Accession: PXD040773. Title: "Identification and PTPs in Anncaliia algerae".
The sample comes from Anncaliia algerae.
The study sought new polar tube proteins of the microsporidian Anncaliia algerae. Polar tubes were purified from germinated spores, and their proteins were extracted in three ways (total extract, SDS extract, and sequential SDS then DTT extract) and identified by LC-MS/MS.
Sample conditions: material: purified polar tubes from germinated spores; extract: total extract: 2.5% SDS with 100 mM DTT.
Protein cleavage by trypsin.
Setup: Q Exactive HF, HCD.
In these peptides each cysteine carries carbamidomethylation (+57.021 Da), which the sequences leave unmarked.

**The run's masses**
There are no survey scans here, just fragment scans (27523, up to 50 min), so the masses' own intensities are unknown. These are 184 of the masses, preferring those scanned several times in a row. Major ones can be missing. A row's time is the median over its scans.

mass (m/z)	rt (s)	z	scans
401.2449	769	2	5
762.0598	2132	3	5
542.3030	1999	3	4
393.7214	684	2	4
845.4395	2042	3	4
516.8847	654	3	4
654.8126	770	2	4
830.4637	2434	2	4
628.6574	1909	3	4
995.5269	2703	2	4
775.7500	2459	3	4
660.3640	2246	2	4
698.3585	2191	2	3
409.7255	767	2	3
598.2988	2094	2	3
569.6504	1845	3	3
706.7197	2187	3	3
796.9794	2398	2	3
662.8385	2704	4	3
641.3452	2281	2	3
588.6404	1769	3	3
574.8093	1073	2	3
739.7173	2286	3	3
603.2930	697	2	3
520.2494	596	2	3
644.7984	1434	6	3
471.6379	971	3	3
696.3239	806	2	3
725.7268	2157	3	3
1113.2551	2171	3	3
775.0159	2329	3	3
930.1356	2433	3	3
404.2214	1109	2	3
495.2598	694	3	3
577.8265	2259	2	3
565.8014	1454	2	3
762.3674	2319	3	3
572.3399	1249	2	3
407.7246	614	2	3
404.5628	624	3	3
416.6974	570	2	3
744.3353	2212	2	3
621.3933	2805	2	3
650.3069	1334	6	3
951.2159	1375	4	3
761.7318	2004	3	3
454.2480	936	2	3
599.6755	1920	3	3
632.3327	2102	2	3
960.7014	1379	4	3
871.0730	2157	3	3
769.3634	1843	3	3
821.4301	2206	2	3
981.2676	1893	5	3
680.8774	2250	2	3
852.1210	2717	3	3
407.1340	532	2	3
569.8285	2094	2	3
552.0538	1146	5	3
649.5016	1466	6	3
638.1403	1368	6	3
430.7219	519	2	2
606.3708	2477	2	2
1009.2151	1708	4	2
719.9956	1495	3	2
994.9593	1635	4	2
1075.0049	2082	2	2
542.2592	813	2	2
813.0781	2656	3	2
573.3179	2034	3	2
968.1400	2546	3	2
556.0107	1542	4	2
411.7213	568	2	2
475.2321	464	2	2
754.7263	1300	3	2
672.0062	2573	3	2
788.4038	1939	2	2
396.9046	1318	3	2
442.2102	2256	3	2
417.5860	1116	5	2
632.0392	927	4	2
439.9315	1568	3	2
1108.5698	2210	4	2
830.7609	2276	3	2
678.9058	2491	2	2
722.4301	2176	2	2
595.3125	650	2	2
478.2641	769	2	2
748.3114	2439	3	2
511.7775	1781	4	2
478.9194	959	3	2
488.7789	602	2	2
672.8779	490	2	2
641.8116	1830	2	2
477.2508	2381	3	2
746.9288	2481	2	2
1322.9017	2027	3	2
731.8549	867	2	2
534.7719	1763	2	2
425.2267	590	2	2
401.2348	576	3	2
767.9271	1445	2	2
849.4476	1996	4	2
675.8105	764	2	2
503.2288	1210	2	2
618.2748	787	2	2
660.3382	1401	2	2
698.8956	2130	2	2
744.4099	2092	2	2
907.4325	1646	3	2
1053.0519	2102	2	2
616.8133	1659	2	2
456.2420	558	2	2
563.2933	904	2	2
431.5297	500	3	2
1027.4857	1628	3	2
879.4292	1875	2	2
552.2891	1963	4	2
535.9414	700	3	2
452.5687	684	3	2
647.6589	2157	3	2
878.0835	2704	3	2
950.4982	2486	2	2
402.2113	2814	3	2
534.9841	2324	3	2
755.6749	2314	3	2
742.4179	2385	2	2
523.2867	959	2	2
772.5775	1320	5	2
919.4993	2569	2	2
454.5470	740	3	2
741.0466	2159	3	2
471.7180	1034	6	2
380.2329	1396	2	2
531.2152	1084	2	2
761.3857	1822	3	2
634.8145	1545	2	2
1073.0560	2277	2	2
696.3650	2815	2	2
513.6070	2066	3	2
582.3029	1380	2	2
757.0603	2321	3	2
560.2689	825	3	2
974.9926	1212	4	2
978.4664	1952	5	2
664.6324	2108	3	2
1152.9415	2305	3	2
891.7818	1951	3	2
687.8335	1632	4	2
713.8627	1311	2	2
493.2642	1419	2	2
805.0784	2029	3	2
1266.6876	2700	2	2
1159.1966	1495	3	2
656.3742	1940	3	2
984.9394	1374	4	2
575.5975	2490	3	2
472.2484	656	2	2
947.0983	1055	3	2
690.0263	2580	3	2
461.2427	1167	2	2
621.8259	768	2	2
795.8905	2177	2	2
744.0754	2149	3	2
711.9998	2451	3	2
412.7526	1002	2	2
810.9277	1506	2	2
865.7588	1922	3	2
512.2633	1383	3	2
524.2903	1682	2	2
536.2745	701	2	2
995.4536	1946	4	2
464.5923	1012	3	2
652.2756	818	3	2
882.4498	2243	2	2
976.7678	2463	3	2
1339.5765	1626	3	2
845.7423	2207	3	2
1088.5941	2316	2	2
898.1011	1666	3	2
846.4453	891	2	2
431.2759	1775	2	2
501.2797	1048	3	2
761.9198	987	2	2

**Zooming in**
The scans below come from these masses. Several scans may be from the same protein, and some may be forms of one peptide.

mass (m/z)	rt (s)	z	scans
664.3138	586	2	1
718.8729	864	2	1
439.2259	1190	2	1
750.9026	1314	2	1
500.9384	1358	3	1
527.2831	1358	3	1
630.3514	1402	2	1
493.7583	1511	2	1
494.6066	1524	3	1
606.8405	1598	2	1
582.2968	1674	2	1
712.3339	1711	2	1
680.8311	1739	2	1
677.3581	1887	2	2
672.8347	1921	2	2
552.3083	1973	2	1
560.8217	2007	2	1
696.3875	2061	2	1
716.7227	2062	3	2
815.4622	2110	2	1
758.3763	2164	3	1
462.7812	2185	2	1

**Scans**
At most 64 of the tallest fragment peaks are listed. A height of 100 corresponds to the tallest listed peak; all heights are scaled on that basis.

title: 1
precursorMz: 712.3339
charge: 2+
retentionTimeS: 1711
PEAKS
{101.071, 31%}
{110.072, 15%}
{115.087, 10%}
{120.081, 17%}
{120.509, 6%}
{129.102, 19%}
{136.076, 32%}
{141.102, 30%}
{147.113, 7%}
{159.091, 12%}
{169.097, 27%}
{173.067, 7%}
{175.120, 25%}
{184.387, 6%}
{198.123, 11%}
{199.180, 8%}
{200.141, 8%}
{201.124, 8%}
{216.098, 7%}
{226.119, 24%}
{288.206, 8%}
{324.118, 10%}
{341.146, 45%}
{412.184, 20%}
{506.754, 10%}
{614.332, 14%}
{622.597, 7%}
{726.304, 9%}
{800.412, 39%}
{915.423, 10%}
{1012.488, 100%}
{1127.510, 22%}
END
Ions assigned:
- y1, 175.120
- y2, 288.206
- y4, 614.332
- y5, 800.412
- y6, 915.423
- y7, 1012.488
- y7^2, 506.754
- y8, 1127.510
- b2, 169.097
- b4, 412.184
- a2, 141.102
- int PQ-CO, 198.123
- int PQ, 226.119
- int PQD, 341.146
- Q immonium, 101.071
- Y immonium, 136.076
- W immonium, 159.091
First choice: APQDPDWYYIR
ID confidence: almost certain, 99%

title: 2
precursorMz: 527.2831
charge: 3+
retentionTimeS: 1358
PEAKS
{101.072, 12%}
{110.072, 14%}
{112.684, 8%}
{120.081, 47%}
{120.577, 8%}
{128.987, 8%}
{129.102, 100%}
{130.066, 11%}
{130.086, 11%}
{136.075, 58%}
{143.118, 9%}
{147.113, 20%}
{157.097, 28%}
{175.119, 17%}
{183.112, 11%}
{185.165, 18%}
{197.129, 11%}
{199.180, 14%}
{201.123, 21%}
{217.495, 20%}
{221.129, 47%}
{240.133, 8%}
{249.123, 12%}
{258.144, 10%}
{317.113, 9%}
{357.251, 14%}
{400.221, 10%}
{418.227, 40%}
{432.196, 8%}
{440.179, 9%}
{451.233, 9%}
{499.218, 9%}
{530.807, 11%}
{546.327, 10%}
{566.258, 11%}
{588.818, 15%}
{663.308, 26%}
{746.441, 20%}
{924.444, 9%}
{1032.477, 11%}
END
Ions assigned:
- y1, 147.113
- y4, 418.227
- y5, 546.327
- y7, 746.441
- y11^2, 530.807
- b2, 157.097
- b3, 258.144
- y1-NH3, 130.086
- y4-H2O, 400.221
- b3-H2O, 240.133
- a2, 129.102
- int VT-H2O, 183.112
- int VT, 201.123
- int TF-CO, 221.129
- int TF, 249.123
- F immonium, 120.081
First choice: GVTFDSGGISIKPSSK
ID confidence: highly likely, 90%

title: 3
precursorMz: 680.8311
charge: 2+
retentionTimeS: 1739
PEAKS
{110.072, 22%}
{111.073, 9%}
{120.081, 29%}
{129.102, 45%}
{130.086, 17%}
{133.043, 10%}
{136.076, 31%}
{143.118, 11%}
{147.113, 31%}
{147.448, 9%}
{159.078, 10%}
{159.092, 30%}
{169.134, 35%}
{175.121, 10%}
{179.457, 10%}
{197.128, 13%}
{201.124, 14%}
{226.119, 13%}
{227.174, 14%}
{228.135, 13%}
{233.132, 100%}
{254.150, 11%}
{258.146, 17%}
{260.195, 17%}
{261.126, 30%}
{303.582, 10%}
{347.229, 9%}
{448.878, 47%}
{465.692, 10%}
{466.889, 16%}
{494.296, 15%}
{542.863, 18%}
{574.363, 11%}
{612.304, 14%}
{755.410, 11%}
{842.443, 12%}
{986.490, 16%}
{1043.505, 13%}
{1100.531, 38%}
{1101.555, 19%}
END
Ions assigned:
- y1, 147.113
- y2, 260.195
- y3, 347.229
- y4, 494.296
- y7, 755.410
- y8, 842.443
- y10, 986.490
- y11, 1043.505
- y12, 1100.531
- b2, 261.126
- y1-H2O, 129.102
- y1-NH3, 130.086
- b2-CH4SO, 197.128
- b3-CH4SO, 254.150
- a2, 233.132
- int SL, 201.124
- int LGG, 228.135
- F immonium, 120.081
First choice: M[Oxidation]LGGGSSGGFFSLK
ID confidence: almost certain, 99%

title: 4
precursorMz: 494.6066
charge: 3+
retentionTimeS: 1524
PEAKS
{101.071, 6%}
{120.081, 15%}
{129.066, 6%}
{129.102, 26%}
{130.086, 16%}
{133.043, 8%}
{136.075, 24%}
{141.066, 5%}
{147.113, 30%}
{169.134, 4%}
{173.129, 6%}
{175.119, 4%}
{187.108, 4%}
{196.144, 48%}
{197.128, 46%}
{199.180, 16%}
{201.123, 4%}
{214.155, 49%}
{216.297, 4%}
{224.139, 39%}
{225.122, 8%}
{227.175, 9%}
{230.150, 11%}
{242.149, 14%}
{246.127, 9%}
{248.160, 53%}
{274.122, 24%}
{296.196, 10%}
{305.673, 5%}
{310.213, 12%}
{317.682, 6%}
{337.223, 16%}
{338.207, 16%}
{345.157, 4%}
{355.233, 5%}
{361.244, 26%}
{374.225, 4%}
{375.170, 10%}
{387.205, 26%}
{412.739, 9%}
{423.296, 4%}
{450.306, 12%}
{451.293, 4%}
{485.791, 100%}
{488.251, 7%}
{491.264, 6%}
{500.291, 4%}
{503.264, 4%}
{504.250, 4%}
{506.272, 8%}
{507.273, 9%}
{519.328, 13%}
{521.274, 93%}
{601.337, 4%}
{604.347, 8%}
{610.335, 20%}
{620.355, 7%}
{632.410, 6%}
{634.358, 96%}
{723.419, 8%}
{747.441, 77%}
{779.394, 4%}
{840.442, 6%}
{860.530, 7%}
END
Ions assigned:
- y1, 147.113
- y4, 491.264
- y5, 604.347
- b2, 230.150
- b7, 779.394
- y1-H2O, 129.102
- y1-NH3, 130.086
- C(cam) immonium, 133.043
- Y immonium, 136.075
First choice: KTVYTADVLCALK
ID confidence: highly likely, 90%
Likely co-fragmented peptide: QLIICITK/2 at m/z 494.80, with b2 242.149, y2 248.160, b3 355.233, y3 361.244, y4 521.274, y5 634.358, y6 747.441, y7 860.530

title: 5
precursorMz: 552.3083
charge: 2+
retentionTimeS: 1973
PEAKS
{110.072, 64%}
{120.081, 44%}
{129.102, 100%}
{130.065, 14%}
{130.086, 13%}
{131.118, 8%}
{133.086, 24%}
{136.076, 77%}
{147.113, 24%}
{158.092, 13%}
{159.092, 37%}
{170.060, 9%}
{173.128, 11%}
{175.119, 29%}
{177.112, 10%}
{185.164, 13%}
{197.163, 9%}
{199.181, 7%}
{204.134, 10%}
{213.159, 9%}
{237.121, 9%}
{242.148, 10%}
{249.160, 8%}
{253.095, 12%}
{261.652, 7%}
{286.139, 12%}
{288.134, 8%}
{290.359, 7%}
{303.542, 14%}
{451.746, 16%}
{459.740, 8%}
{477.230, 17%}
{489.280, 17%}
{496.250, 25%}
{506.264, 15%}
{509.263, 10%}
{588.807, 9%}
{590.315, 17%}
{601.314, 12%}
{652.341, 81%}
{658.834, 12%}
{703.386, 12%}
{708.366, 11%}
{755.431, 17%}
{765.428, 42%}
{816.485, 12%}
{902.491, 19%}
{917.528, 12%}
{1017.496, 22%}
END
Ions assigned:
- y1, 147.113
- y2, 204.134
- y5, 477.230
- y6, 590.315
- y8, 816.485
- y9, 917.528
- b2, 288.134
- y1-H2O, 129.102
- y1-NH3, 130.086
- W immonium, 159.092
First choice: WTLLLDSAGK
ID confidence: almost certain, 99%

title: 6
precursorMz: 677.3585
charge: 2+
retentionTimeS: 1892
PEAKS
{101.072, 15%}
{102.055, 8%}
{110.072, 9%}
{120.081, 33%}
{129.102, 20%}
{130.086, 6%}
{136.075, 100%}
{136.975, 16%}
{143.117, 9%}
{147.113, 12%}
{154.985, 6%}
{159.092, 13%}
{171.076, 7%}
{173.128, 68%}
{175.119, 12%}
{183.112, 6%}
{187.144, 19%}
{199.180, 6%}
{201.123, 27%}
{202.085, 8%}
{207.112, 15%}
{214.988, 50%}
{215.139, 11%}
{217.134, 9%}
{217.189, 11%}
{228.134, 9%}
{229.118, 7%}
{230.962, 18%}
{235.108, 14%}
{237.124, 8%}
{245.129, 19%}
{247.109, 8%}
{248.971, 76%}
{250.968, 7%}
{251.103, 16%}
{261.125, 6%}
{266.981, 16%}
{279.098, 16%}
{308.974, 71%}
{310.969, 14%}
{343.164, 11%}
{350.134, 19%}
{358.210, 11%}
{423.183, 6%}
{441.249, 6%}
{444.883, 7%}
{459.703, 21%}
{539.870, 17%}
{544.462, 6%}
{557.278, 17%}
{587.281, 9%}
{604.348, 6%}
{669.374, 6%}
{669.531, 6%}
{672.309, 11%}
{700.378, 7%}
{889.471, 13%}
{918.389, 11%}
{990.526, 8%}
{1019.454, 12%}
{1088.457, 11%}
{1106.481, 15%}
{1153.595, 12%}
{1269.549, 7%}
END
Ions assigned:
- y1, 147.113
- y5, 604.348
- y8, 889.471
- y9, 990.526
- y10, 1153.595
- b2, 201.123
- y1-H2O, 129.102
- y1-NH3, 130.086
- b2-H2O, 183.112
- a2, 173.128
- Y immonium, 136.075
First choice: TVYTADVLCALK
ID confidence: highly likely, 90%

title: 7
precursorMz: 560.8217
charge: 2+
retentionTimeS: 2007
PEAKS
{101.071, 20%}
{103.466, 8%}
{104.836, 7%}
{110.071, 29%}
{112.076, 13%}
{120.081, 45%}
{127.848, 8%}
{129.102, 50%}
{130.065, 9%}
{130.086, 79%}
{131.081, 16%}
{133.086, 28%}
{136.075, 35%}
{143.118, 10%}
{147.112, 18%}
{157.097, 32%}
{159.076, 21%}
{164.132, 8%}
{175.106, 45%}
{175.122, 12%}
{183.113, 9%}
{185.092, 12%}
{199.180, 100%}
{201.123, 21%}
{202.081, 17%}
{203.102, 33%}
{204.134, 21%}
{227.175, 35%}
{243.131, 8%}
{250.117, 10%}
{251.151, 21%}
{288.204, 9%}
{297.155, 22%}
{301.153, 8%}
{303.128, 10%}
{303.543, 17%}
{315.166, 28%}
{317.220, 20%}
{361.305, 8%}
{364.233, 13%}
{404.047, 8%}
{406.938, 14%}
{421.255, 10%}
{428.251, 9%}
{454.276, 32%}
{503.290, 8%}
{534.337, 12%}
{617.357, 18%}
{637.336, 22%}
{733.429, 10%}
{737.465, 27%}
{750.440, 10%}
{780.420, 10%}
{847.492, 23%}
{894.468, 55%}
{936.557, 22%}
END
Ions assigned:
- y1, 175.122
- y2, 288.204
- y5, 617.357
- y6, 780.420
- y7, 894.468
- b2, 227.175
- a2, 199.180
- Y immonium, 136.075
First choice: LINYTDLLR
ID confidence: almost certain, 98%
Likely co-fragmented peptide: TTNSIIIAQGLLHLGK/3 at m/z 560.33, with y1 147.112, b2 203.102, y2 204.134, y3 317.220, y4 454.276, y7 737.465, y9 936.557

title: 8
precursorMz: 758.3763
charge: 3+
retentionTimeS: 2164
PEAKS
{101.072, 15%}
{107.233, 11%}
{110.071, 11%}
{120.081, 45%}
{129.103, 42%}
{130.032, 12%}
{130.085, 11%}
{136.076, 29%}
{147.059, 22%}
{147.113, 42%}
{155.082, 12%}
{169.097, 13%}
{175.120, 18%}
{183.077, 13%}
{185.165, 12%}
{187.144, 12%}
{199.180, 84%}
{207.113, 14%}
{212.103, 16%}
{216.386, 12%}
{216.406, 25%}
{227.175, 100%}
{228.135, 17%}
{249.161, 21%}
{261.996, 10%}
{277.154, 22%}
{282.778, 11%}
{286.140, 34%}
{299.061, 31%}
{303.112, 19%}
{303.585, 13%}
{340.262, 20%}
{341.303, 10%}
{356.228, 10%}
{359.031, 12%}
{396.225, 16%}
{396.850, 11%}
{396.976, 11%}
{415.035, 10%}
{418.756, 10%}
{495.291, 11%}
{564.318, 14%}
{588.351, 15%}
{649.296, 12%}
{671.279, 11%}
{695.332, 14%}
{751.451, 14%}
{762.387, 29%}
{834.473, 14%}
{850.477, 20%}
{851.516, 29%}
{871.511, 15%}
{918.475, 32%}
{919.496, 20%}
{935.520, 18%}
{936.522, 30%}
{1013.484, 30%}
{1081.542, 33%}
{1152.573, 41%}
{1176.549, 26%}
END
Ions assigned:
- y1, 175.120
- y5, 649.296
- y6, 762.387
- y8, 918.475
- y9, 1081.542
- y10, 1152.573
- b3, 286.140
- H immonium, 110.071
- F immonium, 120.081
- Y immonium, 136.076
First choice: GDLFSVGSGSTIAYGVLSSHYR
ID confidence: highly likely, 90%

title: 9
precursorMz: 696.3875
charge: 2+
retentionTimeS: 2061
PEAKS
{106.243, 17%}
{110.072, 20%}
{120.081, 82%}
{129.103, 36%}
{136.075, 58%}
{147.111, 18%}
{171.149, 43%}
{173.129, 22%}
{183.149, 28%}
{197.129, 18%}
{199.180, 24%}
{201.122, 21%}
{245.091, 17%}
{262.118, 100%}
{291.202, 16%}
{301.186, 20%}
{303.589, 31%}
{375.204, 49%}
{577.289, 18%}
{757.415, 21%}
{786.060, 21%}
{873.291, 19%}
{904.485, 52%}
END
Ions assigned:
- y1, 147.111
- y3, 301.186
- y7, 757.415
- y8, 904.485
- b2, 262.118
- b3, 375.204
- y1-H2O, 129.103
- b2-NH3, 245.091
- F immonium, 120.081
First choice: FNLIFQTNIGPK
ID confidence: almost certain, 99%

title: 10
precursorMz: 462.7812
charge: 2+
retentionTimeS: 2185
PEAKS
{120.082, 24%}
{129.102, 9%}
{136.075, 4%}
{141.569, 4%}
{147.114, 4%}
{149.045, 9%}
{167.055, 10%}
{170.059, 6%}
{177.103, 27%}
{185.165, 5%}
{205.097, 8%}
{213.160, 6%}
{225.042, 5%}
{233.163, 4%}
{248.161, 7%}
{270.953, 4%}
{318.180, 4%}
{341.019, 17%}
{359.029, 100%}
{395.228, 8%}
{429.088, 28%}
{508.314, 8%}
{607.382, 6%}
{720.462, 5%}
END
Ions assigned:
- y1, 147.114
- y2, 248.161
- y3, 395.228
- y4, 508.314
- y5, 607.382
- y6, 720.462
- b2, 205.097
- b3, 318.180
- y1-H2O, 129.102
- a2, 177.103
- F immonium, 120.082
First choice: GFLVLFTK
ID confidence: almost certain, 99%

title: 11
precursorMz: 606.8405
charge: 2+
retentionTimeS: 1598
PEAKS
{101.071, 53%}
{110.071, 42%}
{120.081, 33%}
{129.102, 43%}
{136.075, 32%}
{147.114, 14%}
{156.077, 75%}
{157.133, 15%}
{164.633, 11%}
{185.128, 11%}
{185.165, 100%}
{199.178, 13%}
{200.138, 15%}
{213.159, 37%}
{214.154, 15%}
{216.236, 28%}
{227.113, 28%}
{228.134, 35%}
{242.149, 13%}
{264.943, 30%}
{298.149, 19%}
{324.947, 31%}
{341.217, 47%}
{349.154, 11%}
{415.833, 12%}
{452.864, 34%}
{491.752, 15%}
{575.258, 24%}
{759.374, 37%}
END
Ions assigned:
- y1, 156.077
- y2, 227.113
- y3, 298.149
- y5, 575.258
- y7, 759.374
- b2, 213.159
- b3, 341.217
- a2, 185.165
- int LA-CO, 157.133
- int LA, 185.128
- int VQ-CO, 200.138
- int QL-CO, 214.154
- int VQ, 228.134
- int QL, 242.149
- Q immonium, 101.071
- H immonium, 110.071
- Y immonium, 136.075
First choice: IVQLAINYAAH
ID confidence: almost certain, 99%

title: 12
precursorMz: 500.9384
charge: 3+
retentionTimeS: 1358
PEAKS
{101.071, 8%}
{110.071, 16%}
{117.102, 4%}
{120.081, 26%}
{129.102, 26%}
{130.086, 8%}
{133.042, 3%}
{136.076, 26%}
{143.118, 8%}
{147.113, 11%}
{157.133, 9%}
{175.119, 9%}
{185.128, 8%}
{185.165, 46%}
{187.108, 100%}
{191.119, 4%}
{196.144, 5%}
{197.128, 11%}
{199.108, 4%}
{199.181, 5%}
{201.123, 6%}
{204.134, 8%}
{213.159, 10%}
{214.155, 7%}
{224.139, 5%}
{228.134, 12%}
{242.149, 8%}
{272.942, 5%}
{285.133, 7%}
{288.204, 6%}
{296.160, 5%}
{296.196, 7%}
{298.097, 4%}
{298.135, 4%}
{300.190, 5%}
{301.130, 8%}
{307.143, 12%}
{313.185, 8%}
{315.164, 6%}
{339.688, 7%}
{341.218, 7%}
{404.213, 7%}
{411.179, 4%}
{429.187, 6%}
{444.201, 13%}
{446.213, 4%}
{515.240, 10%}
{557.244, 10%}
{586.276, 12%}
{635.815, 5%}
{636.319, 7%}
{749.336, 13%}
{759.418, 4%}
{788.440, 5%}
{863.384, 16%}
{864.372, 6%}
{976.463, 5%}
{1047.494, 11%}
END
Against scan 11, the neutral mass is about 288.13 Da heavier. The peaks in common include that scan's b2 and b3. Shifted by that mass: scan 11's y1 to 444.201 (y3 here), y2 to 515.240 (y4 here), y3 to 586.276 (y5 here), y5 to 863.384 (y7 here), y7 to 1047.494 (y9 here).
Ions assigned:
- y1, 147.113
- y2, 307.143
- y3, 444.201
- y4, 515.240
- y5, 586.276
- y6, 749.336
- y7, 863.384
- y8, 976.463
- y9, 1047.494
- b2, 213.159
- b3, 341.218
- y1-H2O, 129.102
- y1-NH3, 130.086
- y5-NH3^2, 285.133
- y11-NH3^2, 636.319
- a2, 185.165
- int QLA, 313.185
- Q immonium, 101.071
- H immonium, 110.071
- C(cam) immonium, 133.042
- Y immonium, 136.076
First choice: IVQLAINYAAHCK
ID confidence: almost certain, 99%

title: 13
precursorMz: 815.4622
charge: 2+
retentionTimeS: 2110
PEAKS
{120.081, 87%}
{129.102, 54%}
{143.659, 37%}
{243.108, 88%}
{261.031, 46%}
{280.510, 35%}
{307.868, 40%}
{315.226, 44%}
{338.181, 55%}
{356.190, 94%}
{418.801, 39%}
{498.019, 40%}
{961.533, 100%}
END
Ions assigned:
- y8, 961.533
- b2, 243.108
- b3, 356.190
- y1-H2O, 129.102
- b3-H2O, 338.181
First choice: QNLITVPINYDVIK
ID confidence: about even, 60%

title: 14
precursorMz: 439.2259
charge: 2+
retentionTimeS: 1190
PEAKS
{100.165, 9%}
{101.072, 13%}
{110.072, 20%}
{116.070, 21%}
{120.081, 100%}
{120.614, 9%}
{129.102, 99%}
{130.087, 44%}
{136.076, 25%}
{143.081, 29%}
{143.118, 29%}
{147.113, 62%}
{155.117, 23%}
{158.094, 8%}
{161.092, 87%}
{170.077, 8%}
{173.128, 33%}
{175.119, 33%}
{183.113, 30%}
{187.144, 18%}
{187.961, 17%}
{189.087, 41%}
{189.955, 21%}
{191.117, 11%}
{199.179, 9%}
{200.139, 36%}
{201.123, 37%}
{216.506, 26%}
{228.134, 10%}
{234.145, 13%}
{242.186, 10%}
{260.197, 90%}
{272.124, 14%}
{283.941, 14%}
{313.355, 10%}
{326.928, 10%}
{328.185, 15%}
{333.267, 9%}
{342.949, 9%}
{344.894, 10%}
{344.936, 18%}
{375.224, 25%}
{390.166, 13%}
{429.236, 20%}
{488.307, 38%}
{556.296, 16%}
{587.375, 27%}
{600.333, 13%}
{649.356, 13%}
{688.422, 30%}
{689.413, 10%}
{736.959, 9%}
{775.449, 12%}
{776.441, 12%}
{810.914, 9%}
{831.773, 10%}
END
Ions assigned: none
First choice: no confident match

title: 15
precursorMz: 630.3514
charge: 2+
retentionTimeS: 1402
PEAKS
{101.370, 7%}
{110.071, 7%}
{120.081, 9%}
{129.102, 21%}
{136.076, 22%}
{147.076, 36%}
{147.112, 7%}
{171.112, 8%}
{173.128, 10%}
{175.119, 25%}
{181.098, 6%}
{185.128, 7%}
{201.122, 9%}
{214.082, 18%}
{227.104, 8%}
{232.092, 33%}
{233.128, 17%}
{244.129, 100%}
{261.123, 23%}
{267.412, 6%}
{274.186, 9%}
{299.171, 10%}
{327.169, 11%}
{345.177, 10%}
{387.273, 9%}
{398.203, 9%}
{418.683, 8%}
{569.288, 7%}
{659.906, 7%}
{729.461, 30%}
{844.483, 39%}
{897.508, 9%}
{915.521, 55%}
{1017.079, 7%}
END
Ions assigned:
- y1, 175.119
- y2, 274.186
- y3, 387.273
- y6, 729.461
- y7, 844.483
- y8, 915.521
- b3, 232.092
- b4, 345.177
- y8-H2O, 897.508
- b3-H2O, 214.082
- b4-H2O, 327.169
- b5-H2O, 398.203
- int SL-CO, 173.128
- int LA, 185.128
- int SL, 201.122
First choice: SGSLADTQIIVR
ID confidence: almost certain, 99%

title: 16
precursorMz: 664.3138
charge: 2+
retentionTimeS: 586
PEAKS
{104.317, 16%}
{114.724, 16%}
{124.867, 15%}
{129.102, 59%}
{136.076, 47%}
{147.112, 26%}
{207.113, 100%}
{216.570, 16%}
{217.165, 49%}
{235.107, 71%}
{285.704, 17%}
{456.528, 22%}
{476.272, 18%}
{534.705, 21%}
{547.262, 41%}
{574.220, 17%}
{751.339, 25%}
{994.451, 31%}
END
Ions assigned:
- y1, 147.112
- y4, 476.272
- y8, 994.451
- y9^2, 547.262
- b2, 235.107
- y1-H2O, 129.102
- a2, 207.113
- Y immonium, 136.076
First choice: AYVDKCDETVK
ID confidence: almost certain, 99%

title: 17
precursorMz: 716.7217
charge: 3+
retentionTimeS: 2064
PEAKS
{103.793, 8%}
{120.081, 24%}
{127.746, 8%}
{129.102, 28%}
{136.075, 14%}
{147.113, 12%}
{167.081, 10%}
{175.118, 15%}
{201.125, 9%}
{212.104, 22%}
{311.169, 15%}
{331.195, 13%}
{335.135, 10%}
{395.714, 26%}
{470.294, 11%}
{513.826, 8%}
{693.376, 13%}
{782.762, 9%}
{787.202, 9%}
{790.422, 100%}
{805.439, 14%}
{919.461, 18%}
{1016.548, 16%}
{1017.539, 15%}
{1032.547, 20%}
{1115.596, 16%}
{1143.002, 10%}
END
Ions assigned:
- y1, 175.118
- y6, 693.376
- y7, 790.422
- y7^2, 395.714
- y8, 919.461
- y9, 1032.547
- b4, 470.294
- b7, 805.439
- b9, 1016.548
- b10, 1115.596
- int PN, 212.104
- int PNV, 311.169
- F immonium, 120.081
First choice: VKLESFTPNVIEPSFGLNR picked at isotope +1
ID confidence: highly likely, 90%

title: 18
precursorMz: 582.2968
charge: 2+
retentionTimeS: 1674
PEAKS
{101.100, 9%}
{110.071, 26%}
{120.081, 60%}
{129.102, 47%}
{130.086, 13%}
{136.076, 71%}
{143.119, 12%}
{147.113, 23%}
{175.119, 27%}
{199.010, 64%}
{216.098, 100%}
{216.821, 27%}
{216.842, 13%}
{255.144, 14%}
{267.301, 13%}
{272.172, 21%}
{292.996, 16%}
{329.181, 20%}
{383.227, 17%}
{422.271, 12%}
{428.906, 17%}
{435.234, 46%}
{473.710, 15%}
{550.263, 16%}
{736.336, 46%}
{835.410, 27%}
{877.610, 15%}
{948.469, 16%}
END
Ions assigned:
- y1, 175.119
- y2, 272.172
- y3, 435.234
- y4, 550.263
- y5, 736.336
- y6, 835.410
- b2, 216.098
- b3, 329.181
- y2-NH3, 255.144
- Y immonium, 136.076
First choice: TNLVWDYPR
ID confidence: almost certain, 99%

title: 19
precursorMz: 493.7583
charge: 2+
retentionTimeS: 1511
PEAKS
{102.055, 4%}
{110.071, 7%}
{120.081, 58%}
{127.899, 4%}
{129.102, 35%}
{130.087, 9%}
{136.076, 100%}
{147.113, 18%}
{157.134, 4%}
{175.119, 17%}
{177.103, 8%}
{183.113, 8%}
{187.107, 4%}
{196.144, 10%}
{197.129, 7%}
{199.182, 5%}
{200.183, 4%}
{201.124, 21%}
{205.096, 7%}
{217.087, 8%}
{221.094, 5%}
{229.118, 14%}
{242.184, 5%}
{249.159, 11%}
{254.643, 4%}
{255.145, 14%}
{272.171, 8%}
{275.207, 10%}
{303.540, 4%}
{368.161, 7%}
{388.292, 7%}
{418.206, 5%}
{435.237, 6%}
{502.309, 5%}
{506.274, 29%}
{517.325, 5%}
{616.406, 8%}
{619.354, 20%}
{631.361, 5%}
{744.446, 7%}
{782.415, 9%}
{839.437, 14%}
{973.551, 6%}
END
Ions assigned:
- y1, 175.119
- y2, 272.171
- y3, 435.237
- y4, 506.274
- y5, 619.354
- y6, 782.415
- y7, 839.437
- b2, 205.096
- b3, 368.161
- y2-NH3, 255.145
- y3-NH3, 418.206
- a2, 177.103
- int GY, 221.094
- F immonium, 120.081
- Y immonium, 136.076
First choice: FGYLAYPR
ID confidence: almost certain, 99%

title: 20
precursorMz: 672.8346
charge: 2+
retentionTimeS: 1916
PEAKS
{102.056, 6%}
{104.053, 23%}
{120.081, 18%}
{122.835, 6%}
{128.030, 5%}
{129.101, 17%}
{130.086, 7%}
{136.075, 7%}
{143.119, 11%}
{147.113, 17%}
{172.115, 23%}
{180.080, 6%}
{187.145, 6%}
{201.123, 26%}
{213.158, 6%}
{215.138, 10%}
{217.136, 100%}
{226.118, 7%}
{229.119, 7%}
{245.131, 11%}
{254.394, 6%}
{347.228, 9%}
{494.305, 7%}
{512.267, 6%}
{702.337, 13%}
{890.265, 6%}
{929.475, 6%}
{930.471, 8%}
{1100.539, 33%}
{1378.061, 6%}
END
Compared with scan 3, the neutral mass is about 15.99 Da lighter. Shared peaks include that scan's y1, y3, y4 and y12. Moved by the same mass: scan 3's b2 to 245.131.
Ions assigned:
- y1, 147.113
- y3, 347.228
- y4, 494.305
- y9, 929.475
- y12, 1100.539
- b2, 245.131
- y1-H2O, 129.101
- y1-NH3, 130.086
- a2, 217.136
- int SL, 201.123
- M immonium, 104.053
- F immonium, 120.081
First choice: MLGGGSSGGFFSLK
ID confidence: highly likely, 90%

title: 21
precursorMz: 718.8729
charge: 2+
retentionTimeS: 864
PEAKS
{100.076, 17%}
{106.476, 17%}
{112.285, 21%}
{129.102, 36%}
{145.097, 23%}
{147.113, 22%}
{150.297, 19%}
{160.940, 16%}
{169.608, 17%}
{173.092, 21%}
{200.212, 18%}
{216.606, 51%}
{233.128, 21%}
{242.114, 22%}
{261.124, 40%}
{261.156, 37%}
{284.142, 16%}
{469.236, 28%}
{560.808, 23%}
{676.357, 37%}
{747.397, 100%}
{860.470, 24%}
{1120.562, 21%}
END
Ions assigned:
- y1, 147.113
- y2, 261.156
- y6, 676.357
- y7, 747.397
- y8, 860.470
- y10^2, 560.808
- b2, 173.092
- y1-H2O, 129.102
- b3-H2O, 242.114
- a2, 145.097
- int PY-CO, 233.128
- int PY, 261.124
First choice: ATSGPYIASQTVNK
ID confidence: almost certain, 99%

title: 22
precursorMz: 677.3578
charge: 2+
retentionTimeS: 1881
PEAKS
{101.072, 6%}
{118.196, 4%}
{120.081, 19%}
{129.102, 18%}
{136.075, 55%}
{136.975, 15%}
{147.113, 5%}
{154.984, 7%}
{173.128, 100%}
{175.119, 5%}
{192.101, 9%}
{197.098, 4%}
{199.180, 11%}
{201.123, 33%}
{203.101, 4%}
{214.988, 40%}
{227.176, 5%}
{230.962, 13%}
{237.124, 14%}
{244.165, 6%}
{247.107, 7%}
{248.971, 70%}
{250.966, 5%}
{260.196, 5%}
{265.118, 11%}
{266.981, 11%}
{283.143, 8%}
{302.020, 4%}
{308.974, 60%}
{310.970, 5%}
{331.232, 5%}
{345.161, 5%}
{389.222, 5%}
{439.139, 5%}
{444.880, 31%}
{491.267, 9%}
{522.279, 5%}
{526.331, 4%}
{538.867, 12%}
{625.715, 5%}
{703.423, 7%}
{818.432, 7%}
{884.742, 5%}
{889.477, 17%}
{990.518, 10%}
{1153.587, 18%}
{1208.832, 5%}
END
Same precursor as scan 6 and at about the same time. The peaks in common include that scan's b2, y1, y8, y9 and y10.
Ions assigned:
- y1, 147.113
- y2, 260.196
- y3, 331.232
- y4, 491.267
- y6, 703.423
- y7, 818.432
- y8, 889.477
- y9, 990.518
- y10, 1153.587
- b2, 201.123
- y1-H2O, 129.102
- a2, 173.128
- Y immonium, 136.075
First choice: TVYTADVLCALK
ID confidence: almost certain, 99%

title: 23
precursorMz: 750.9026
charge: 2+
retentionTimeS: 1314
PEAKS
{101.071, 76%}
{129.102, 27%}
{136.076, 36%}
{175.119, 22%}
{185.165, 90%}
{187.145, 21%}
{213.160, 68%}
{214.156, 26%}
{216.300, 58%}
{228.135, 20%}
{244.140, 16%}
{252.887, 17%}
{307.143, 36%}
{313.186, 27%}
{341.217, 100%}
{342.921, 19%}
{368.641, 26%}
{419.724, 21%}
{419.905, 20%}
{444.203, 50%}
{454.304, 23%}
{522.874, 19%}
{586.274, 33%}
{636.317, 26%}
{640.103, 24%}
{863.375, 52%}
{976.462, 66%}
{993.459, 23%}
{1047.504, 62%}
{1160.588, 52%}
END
Same neutral mass as scan 12, at another charge. Shared peaks include that scan's b2, b3, y2, y3, y5, y7, y8 and y9.
Ions assigned:
- y2, 307.143
- y3, 444.203
- y5, 586.274
- y7, 863.375
- y8, 976.462
- y9, 1047.504
- y10, 1160.588
- b2, 213.160
- b3, 341.217
- b4, 454.304
- y1-H2O, 129.102
- y11-NH3^2, 636.317
- a2, 185.165
- int VQ, 228.135
- int QLA, 313.186
- Q immonium, 101.071
- Y immonium, 136.076
First choice: IVQLAINYAAHCK
ID confidence: almost certain, 99%

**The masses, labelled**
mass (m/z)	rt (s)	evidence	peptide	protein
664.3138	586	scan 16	AYVDKCDETVK	Piwi domain-containing protein (A0A059EYV7)
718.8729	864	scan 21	ATSGPYIASQTVNK	Proteasome subunit beta (A0A059F1U6)
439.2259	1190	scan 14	unlabelled	-
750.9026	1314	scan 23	IVQLAINYAAHCK	Histone H4 (A0A059F5M5)
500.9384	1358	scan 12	IVQLAINYAAHCK	Histone H4 (A0A059F5M5)
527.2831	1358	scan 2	GVTFDSGGISIKPSSK	leucyl aminopeptidase (A0A059EWH2)
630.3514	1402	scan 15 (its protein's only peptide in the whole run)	SGSLADTQIIVR	proteasome endopeptidase complex (A0A059F0R0) (rests on one peptide)
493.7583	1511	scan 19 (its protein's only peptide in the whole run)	FGYLAYPR	UBC core domain-containing protein (A0A059F198) (rests on one peptide)
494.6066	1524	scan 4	KTVYTADVLCALK	Histone H4 (A0A059F5M5)
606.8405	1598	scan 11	IVQLAINYAAH	Histone H4 (A0A059F5M5)
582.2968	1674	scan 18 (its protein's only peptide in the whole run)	TNLVWDYPR	Ricin B lectin domain-containing protein (A0A059F230) (rests on one peptide)
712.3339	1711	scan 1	APQDPDWYYIR	Ribosomal protein S19e (A0A059F2T8)
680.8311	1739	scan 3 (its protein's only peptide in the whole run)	M[Oxidation]LGGGSSGGFFSLK	Uncharacterized protein (A0A059EWU5) (rests on one peptide)
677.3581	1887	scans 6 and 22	TVYTADVLCALK	Histone H4 (A0A059F5M5)
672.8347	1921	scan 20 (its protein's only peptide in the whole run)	MLGGGSSGGFFSLK	Uncharacterized protein (A0A059EWU5) (rests on one peptide)
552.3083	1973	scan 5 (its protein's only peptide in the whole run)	WTLLLDSAGK	Uncharacterized protein (A0A059F0P8) (rests on one peptide)
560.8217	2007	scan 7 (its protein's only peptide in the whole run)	LINYTDLLR	Probable glutamate--tRNA ligase, cytoplasmic (A0A059F449) (rests on one peptide)
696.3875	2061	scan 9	FNLIFQTNIGPK	glycine--tRNA ligase (A0A059EYK8)
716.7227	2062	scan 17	VKLESFTPNVIEPSFGLNR picked at isotope +1	glycine--tRNA ligase (A0A059EYK8)
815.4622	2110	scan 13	QNLITVPINYDVIK (uncertain)	Ribosomal protein S19e (A0A059F2T8), if the peptide is right
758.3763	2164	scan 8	GDLFSVGSGSTIAYGVLSSHYR	Proteasome subunit beta (A0A059F1U6)
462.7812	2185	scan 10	GFLVLFTK	leucyl aminopeptidase (A0A059EWH2)

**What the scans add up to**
- Scans 2 and 10: 2 peptides of leucyl aminopeptidase (H312_03374, A0A059EWH2). These scans cover residues 16-23 and 240-255 of its 475 residues.
- Scans 4, 6, 11, 12, 22 and 23: 4 peptides of Histone H4 (H312_00327, A0A059F5M5). These scans cover residues 70-82 and 84-96 of its 106 residues.
- Scans 8 and 21: 2 peptides of Proteasome subunit beta (H312_01437, A0A059F1U6). These scans cover residues 52-65 and 155-176 of its 233 residues.
- Scans 9 and 17: 2 peptides of glycine--tRNA ligase (H312_02793, A0A059EYK8). These scans cover residues 158-169 and 415-433 of its 566 residues.